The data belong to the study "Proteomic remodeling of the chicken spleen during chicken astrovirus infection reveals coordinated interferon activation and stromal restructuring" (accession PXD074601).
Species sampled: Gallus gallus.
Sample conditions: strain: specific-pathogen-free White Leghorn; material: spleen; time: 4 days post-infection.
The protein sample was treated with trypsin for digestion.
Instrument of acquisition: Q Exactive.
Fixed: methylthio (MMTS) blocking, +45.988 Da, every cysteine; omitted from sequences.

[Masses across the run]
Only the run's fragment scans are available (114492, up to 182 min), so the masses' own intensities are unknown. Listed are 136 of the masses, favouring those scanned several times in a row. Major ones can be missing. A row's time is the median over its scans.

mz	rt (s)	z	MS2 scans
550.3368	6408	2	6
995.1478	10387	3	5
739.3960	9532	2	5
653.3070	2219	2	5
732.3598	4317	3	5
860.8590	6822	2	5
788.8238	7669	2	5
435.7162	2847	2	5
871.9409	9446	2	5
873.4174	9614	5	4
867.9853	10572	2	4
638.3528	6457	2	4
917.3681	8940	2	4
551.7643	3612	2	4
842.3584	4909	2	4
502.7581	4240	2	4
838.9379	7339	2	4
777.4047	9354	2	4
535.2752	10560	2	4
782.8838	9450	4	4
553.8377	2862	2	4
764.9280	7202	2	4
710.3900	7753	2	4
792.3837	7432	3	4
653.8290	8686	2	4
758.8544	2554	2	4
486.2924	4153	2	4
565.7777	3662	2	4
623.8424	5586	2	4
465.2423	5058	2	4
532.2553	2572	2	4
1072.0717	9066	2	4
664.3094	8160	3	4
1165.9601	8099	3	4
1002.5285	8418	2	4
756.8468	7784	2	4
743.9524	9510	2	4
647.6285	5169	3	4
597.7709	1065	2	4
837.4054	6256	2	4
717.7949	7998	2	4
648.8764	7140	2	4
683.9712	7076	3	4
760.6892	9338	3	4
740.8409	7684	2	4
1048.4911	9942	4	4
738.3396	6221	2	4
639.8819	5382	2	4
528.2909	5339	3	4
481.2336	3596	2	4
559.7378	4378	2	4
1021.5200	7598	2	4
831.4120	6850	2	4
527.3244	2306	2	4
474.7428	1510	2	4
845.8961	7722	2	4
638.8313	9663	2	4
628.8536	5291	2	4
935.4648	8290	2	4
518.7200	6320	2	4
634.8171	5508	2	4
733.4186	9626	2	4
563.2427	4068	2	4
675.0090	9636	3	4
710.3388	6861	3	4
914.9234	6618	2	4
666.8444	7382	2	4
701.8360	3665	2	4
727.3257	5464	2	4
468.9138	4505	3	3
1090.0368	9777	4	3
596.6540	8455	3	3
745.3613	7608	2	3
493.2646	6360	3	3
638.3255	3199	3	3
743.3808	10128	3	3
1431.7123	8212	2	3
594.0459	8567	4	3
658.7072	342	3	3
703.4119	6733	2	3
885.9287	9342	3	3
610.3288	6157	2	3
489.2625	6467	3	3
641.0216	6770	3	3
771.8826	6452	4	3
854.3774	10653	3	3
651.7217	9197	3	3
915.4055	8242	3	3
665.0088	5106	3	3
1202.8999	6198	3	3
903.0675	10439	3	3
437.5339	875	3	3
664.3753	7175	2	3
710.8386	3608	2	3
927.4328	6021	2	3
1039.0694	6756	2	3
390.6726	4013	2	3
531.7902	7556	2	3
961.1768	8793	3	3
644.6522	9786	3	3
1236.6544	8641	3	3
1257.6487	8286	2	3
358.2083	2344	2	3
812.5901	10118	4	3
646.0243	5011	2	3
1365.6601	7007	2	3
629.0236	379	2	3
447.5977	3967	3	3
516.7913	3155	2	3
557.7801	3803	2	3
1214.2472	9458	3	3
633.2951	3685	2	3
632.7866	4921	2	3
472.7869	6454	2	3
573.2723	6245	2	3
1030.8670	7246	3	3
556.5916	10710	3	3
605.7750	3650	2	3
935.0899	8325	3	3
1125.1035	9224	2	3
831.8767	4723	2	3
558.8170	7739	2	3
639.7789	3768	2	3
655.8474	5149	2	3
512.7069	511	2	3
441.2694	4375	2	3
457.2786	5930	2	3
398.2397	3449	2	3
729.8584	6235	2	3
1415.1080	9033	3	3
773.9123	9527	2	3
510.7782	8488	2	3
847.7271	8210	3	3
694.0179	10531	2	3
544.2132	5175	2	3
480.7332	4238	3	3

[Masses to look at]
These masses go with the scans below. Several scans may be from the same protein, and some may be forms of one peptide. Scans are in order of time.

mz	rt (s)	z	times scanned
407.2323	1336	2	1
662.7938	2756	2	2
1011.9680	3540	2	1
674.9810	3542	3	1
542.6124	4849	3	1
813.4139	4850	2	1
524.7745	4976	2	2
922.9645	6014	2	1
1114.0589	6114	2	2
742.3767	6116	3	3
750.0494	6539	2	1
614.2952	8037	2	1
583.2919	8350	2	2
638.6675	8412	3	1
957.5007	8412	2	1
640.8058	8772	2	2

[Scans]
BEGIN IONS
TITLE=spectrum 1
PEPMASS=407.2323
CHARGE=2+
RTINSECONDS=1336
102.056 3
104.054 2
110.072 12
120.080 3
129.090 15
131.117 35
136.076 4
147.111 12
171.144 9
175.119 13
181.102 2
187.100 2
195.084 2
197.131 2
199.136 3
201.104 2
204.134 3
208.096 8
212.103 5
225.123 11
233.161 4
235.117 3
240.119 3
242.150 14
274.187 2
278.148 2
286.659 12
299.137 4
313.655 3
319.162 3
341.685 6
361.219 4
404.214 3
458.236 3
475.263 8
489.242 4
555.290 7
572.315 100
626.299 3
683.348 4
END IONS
Peak identities:
175.119 y1 +R
274.187 y2 +V
361.219 y3 +S
475.263 y4 +N
572.315 y5 +P
286.659 y5^2
242.150 b2 +LQ
458.236 y4-17
555.290 y5-17
278.148 y5-17^2
683.348 y6-17
341.685 y6-18^2
225.123 b2-17
212.103 int. PN
299.137 int. PNS
Top candidate: LQPNSVR [very strong]
Protein: Calponin (CNN2, Q5ZKU6)

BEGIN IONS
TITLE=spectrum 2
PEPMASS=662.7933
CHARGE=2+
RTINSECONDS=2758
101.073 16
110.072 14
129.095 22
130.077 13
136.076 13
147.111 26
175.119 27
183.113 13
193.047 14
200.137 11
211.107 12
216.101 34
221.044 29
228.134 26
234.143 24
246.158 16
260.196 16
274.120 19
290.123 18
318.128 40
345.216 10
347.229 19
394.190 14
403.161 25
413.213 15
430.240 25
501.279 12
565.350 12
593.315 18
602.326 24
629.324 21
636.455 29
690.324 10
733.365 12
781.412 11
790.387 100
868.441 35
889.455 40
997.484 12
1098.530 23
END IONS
Peak identities:
175.119 y1 +R
430.240 y4 +PGT
501.279 y5 +A
602.326 y6 +T
733.365 y7 +M
790.387 y8 +G
889.455 y9 +V
221.044 b2 +CA
413.213 y4-17
193.047 a2
Top candidate: CASQVGMTAPGTR [very strong]
Protein: Calponin (CNN2, Q5ZKU6)

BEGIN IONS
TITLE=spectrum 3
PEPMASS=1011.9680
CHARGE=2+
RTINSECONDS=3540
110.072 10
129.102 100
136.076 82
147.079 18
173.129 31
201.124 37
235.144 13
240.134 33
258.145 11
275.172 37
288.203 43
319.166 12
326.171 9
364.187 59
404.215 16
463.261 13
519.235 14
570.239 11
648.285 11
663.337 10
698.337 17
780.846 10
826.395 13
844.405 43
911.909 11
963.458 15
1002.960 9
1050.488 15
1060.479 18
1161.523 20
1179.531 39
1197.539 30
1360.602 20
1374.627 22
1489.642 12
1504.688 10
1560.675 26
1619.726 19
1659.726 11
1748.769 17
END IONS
Peak identities:
147.079 y1 +Q
275.172 y2 +K
404.215 y3 +E
648.285 y5 +ED
844.405 y7 +PV
1060.479 y9 +SE
1197.539 y10 +H
1360.602 y11 +Y
1489.642 y12 +E
1560.675 y13 +A
780.846 y13^2
911.909 y15^2 +YV
201.124 b2 +SL
364.187 b3 +Y
663.337 b6 +VAE
826.395 b7 +Y
963.458 b8 +H
1050.488 b9 +S
1179.531 b10 +E
1504.688 b13 +PVE
1619.726 b14 +D
1748.769 b15 +E
258.145 y2-17
1161.523 b10-18
173.129 a2
1002.960 p-18^2
326.171 int. EPV
570.239 int. PVEDE
698.337 int. PVEDEK
110.072 immonium H
136.076 immonium Y
Top candidate: SLYVAEYHSEPVEDEKQ [very strong]
Protein: Probable ATP-dependent RNA helicase DDX6 (DDX6, Q5ZKB9)

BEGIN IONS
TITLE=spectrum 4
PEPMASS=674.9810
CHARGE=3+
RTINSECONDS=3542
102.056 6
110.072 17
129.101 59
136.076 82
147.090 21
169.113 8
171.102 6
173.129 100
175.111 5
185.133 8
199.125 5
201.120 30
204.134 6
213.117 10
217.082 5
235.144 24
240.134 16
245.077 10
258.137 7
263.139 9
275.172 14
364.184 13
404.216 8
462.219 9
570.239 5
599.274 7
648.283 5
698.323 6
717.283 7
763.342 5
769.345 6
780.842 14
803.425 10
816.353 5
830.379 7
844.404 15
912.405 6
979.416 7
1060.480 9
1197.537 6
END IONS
Same neutral mass as scan 3, at another charge and at about the same time. The peaks in common include scan 3's b3, y2, y3, y5, y7, y9, y10 and y13^2.
Peak identities:
275.172 y2 +KQ
404.216 y3 +E
648.283 y5 +ED
844.404 y7 +PV
1060.480 y9 +SE
1197.537 y10 +H
599.274 y10^2
780.842 y13^2 +AEY
830.379 y14^2 +V
201.120 b2 +SL
364.184 b3 +Y
173.129 a2
217.082 int. SE
235.144 int. YV-28
245.077 int. ED
263.139 int. YV
570.239 int. PVEDE
102.056 immonium E
110.072 immonium H
136.076 immonium Y
Top candidate: SLYVAEYHSEPVEDEKQ [very strong]
Protein: Probable ATP-dependent RNA helicase DDX6 (DDX6, Q5ZKB9)

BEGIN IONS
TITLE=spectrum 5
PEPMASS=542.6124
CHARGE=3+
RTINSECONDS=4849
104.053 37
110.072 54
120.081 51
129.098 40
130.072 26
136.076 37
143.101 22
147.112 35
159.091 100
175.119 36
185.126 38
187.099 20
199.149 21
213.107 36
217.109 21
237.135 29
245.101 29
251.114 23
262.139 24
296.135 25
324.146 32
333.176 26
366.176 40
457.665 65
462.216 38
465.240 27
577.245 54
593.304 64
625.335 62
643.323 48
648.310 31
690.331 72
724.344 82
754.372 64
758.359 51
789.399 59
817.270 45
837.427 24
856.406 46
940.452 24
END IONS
Peak identities:
147.112 y1 +K
262.139 y2 +D
333.176 y3 +A
462.216 y4 +E
577.245 y5 +D
690.331 y6 +L
789.399 y7 +V
366.176 b3 +VEH
465.240 b4 +V
593.304 b5 +Q
724.344 b6 +M
837.427 b7 +I
104.053 immonium M
110.072 immonium H
Top candidate: VEHVQMIVLDEADK [very strong]
Protein: Probable ATP-dependent RNA helicase DDX6 (DDX6, Q5ZKB9)

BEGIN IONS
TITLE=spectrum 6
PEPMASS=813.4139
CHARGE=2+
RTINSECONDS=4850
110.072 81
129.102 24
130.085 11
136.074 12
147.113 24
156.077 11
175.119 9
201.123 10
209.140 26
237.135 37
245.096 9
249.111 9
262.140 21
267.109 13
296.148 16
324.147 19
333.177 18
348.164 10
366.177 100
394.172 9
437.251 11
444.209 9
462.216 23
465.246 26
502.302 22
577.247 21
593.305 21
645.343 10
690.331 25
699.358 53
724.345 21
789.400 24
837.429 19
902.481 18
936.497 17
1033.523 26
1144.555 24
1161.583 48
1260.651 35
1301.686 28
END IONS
Same neutral mass as scan 5, at another charge and at about the same time. The peaks in common include scan 5's b7, y1, y2, y3, y4, y5, y6 and y7.
Peak identities:
147.113 y1 +K
262.140 y2 +D
333.177 y3 +A
462.216 y4 +E
577.247 y5 +D
690.331 y6 +L
789.400 y7 +V
902.481 y8 +I
1033.523 y9 +M
1161.583 y10 +Q
1260.651 y11 +V
699.358 y12^2 +H
366.177 b3 +VEH
465.246 b4 +V
593.305 b5 +Q
724.345 b6 +M
837.429 b7 +I
936.497 b8 +V
129.102 y1-18
130.085 y1-17
444.209 y4-18
1144.555 y10-17
348.164 b3-18
201.123 a2
437.251 a4
209.140 int. HV-28
237.135 int. HV
267.109 int. EH
110.072 immonium H
Top candidate: VEHVQMIVLDEADK [very strong]
Protein: Probable ATP-dependent RNA helicase DDX6 (DDX6, Q5ZKB9)

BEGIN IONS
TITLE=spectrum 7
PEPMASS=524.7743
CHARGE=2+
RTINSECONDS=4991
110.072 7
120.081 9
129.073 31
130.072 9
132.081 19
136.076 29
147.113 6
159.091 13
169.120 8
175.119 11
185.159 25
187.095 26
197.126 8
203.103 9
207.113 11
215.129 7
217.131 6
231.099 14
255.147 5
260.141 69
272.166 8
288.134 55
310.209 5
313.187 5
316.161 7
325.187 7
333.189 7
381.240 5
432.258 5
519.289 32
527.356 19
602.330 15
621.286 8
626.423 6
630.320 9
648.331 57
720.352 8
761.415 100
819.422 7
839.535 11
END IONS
Peak identities:
175.119 y1 +R
333.189 y3 +TG
432.258 y4 +V
519.289 y5 +S
648.331 y6 +E
761.415 y7 +I
288.134 b2 +TW
316.161 y3-17
630.320 y6-18
260.141 a2
159.091 immonium W
Top candidate: TWIESVTGR [very strong]
Protein: Calponin (CNN2, Q5ZKU6)

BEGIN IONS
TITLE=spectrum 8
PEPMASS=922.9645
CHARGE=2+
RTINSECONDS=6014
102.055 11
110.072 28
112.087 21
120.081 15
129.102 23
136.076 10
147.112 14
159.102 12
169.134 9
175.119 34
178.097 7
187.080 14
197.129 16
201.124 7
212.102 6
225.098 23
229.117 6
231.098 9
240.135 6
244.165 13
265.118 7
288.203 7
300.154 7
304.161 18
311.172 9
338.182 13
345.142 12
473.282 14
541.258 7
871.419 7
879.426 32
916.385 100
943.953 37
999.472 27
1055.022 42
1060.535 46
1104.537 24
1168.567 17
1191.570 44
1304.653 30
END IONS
Peak identities:
175.119 y1 +R
288.203 y2 +L
473.282 y4 +GQ
1060.535 y10
1191.570 y11 +M
1304.653 y12 +I
231.098 b2 +TE
345.142 b3 +N
541.258 b5 +PV
311.172 int. NPV
102.055 immonium E
112.087 immonium R-17
Top candidate: TENPVIMGLSSQN[+0.9840]GQLR [very strong]
Protein: Probable ATP-dependent RNA helicase DDX6 (DDX6, Q5ZKB9)

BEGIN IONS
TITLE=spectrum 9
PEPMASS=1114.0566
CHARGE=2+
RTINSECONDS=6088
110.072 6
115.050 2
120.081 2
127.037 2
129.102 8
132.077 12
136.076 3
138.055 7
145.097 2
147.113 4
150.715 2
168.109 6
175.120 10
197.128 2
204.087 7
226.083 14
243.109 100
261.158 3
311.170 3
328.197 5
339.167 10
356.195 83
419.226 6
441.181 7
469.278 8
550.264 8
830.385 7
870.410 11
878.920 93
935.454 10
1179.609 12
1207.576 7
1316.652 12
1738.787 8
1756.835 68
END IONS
Peak identities:
147.113 y1 +K
261.158 y2 +N
419.226 y4 +GT
550.264 y5 +M
1179.609 y11
1316.652 y12 +H
830.385 y15^2 +PMD
1756.835 y16 +P
878.920 y16^2
935.454 y17^2 +L
243.109 b2 +NQ
356.195 b3 +I
469.278 b4 +L
129.102 y1-18
870.410 y16-17^2
226.083 b2-17
339.167 b3-17
328.197 a3
441.181 int. PPMD
110.072 immonium H
Top candidate: NQILPPMDHSTISLQMGTNK via the M+2 peak [very strong]
Protein: Calponin (CNN2, Q5ZKU6)

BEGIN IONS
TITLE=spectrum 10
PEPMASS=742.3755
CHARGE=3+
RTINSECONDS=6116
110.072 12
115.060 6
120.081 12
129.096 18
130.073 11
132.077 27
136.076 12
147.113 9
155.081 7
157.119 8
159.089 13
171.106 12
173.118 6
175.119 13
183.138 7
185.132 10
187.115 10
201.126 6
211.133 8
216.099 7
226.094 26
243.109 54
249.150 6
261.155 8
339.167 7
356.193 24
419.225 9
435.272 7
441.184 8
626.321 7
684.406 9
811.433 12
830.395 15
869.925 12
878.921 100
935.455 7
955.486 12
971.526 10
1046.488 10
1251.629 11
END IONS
Peak identities:
147.113 y1 +K
261.155 y2 +N
419.225 y4 +GT
830.395 y15^2
878.921 y16^2 +P
935.455 y17^2 +L
243.109 b2 +NQ
356.193 b3 +I
339.167 b3-17
216.099 int. TN
110.072 immonium H
Top candidate: NQILPPMDHSTISLQMGTNK [strong]
Protein: Calponin (CNN2, Q5ZKU6)

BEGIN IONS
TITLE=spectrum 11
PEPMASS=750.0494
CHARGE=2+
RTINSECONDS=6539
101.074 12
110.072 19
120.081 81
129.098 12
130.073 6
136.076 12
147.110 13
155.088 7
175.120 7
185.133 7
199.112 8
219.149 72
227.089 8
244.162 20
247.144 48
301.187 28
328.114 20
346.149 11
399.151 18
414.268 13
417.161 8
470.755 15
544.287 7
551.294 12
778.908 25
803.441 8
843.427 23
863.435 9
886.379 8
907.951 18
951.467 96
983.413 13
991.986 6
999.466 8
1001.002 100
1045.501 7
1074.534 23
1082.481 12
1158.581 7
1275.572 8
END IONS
Peak identities: no ion series assigned
Top candidate: unidentified

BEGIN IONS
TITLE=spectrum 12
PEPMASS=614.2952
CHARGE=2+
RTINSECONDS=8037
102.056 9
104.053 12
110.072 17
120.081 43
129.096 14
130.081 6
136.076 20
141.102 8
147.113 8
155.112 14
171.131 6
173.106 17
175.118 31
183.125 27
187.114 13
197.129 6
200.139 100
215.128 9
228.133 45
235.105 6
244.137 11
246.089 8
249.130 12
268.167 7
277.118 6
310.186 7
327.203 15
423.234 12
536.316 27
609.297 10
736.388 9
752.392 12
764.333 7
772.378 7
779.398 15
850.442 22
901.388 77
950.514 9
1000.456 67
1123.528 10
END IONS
Peak identities:
175.118 y1 +R
423.234 y3 +FT
536.316 y4 +L
752.392 y6 +TD
901.388 y7 +C
1000.456 y8 +V
228.133 b2 +NL
327.203 b3 +V
200.139 a2
120.081 immonium F
Top candidate: NLVCTDLFTR [very strong]
Protein: Probable ATP-dependent RNA helicase DDX6 (DDX6, Q5ZKB9)

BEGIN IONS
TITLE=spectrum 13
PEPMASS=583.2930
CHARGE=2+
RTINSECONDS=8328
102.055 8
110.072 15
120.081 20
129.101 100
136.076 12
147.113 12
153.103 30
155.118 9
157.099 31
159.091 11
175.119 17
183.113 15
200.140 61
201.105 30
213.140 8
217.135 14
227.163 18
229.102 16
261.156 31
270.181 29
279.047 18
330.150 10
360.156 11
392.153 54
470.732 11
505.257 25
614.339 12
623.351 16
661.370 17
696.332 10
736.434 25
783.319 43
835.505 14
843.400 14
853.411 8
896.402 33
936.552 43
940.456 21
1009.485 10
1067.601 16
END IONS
Peak identities:
147.113 y1 +K
261.156 y2 +N
783.319 y6
896.402 y7 +L
1009.485 y8 +I
157.099 b2 +GV
270.181 b3 +I
129.101 a2
102.055 immonium E
Top candidate: GVILCELMNK [very strong]
Protein: Calponin (CNN2, Q5ZKU6)

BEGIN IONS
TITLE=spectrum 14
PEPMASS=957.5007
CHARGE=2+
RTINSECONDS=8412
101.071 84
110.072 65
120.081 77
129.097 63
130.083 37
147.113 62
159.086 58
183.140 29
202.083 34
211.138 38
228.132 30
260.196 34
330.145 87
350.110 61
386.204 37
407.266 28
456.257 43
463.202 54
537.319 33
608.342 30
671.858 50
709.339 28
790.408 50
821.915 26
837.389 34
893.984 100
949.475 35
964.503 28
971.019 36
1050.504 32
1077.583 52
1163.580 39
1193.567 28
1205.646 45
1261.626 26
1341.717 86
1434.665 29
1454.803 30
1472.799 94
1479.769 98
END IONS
Peak identities:
147.113 y1 +K
260.196 y2 +I
407.266 y3 +F
608.342 y5 +SN
964.503 y8 +ENL
1077.583 y9 +L
1205.646 y10 +Q
671.858 y11^2 +H
821.915 y13^2 +NW
386.204 b4
709.339 b6 +WH
837.389 b7 +Q
1193.567 b10 +LEN
101.071 immonium Q
110.072 immonium H
120.081 immonium F
Top candidate: SALNWHQLENLSNFIK [very strong]
Protein: Calponin (CNN2, Q5ZKU6)

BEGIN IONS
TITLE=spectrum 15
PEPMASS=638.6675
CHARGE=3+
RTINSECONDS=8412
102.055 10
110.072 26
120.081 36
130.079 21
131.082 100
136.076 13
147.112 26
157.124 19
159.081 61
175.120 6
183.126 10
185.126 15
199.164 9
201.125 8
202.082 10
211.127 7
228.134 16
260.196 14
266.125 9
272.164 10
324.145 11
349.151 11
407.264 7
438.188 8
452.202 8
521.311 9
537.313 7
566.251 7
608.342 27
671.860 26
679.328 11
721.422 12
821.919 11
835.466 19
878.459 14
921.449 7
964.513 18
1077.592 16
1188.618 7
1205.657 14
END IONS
The same neutral mass as scan 14, at another charge and at about the same time. Recurring here: scan 14's y2, y3, y5, y8, y9, y10, y11^2 and y13^2.
Peak identities:
147.112 y1 +K
260.196 y2 +I
407.264 y3 +F
521.311 y4 +N
608.342 y5 +S
721.422 y6 +L
835.466 y7 +N
964.513 y8 +E
1077.592 y9 +L
1205.657 y10 +Q
671.860 y11^2 +H
821.919 y13^2 +NW
878.459 y14^2 +L
272.164 b3 +SAL
1188.618 y10-17
131.082 a2
201.125 int. LS
202.082 int. SN
228.134 int. LN
266.125 int. HQ
324.145 int. WH
349.151 int. SNF
438.188 int. NWH
452.202 int. WHQ
102.055 immonium E
110.072 immonium H
120.081 immonium F
Top candidate: SALNWHQLENLSNFIK [very strong]
Protein: Calponin (CNN2, Q5ZKU6)

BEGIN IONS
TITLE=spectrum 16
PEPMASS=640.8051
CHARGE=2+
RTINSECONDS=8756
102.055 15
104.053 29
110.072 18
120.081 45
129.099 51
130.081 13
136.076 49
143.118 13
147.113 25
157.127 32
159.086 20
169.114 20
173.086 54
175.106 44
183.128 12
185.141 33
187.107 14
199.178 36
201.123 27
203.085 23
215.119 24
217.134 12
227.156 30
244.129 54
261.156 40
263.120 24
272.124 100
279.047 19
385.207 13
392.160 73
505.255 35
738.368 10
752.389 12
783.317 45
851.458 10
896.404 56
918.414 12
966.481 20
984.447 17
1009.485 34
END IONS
Against scan 13, the neutral mass is about 115.02 Da heavier. Recurring here: scan 13's y1, y2, y6, y7 and y8. Shifted by that mass: that scan's b2 to 272.124 (b3 here), b3 to 385.207 (b4 here).
Peak identities:
147.113 y1 +K
261.156 y2 +N
783.317 y6
392.160 y6^2
896.404 y7 +L
1009.485 y8 +I
505.255 y8^2
272.124 b3 +DGV
385.207 b4 +I
244.129 a3
279.047 int. CE
102.055 immonium E
104.053 immonium M
Top candidate: DGVILCELMNK [very strong]
Protein: Calponin (CNN2, Q5ZKU6)

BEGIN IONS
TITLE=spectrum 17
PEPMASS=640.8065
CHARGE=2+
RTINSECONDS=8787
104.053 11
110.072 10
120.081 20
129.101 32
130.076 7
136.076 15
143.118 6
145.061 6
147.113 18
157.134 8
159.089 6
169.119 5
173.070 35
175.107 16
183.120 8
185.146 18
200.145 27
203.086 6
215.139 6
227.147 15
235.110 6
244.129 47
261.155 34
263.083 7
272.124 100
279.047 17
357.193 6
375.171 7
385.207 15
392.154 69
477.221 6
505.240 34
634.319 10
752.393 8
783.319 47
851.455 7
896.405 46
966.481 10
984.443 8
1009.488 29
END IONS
The same precursor as scan 16. Recurring here: scan 16's b3, b4, y1, y2, y6, y7 and y8.
Peak identities:
147.113 y1 +K
261.155 y2 +N
634.319 y5 +ELM
783.319 y6 +C
896.405 y7 +L
1009.488 y8 +I
272.124 b3 +DGV
385.207 b4 +I
129.101 y1-18
375.171 y3-17
145.061 a2
244.129 a3
279.047 int. CE
104.053 immonium M
Top candidate: DGVILCELMNK [very strong]
Protein: Calponin (CNN2, Q5ZKU6)

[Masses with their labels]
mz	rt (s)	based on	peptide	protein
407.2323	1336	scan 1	LQPNSVR	CNN2
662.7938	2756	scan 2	CASQVGMTAPGTR	CNN2
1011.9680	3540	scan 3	SLYVAEYHSEPVEDEKQ	DDX6
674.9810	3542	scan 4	SLYVAEYHSEPVEDEKQ	DDX6
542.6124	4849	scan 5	VEHVQMIVLDEADK	DDX6
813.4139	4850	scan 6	VEHVQMIVLDEADK	DDX6
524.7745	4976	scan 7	TWIESVTGR	CNN2
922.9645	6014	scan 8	TENPVIMGLSSQN[+0.9840]GQLR	DDX6
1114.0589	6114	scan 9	NQILPPMDHSTISLQMGTNK via the M+2 peak	CNN2
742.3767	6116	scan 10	NQILPPMDHSTISLQMGTNK	CNN2
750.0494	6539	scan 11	no label	-
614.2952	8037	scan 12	NLVCTDLFTR	DDX6
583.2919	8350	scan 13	GVILCELMNK	CNN2
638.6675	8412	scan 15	SALNWHQLENLSNFIK	CNN2
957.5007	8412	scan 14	SALNWHQLENLSNFIK	CNN2
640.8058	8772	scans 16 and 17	DGVILCELMNK	CNN2

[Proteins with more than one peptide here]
- Scans 1, 2, 7, 9, 10, 13, 14, 15, 16 and 17: 7 peptides of Calponin (CNN2, Q5ZKU6). These scans cover residues 36-44, 56-73, 78-93 and 195-227 of its 305 residues.
- Scans 3, 4, 5, 6, 8 and 12: 4 peptides of Probable ATP-dependent RNA helicase DDX6 (DDX6, Q5ZKB9). These scans cover residues 6-22, 237-250, 387-396 and 467-483 of its 483 residues.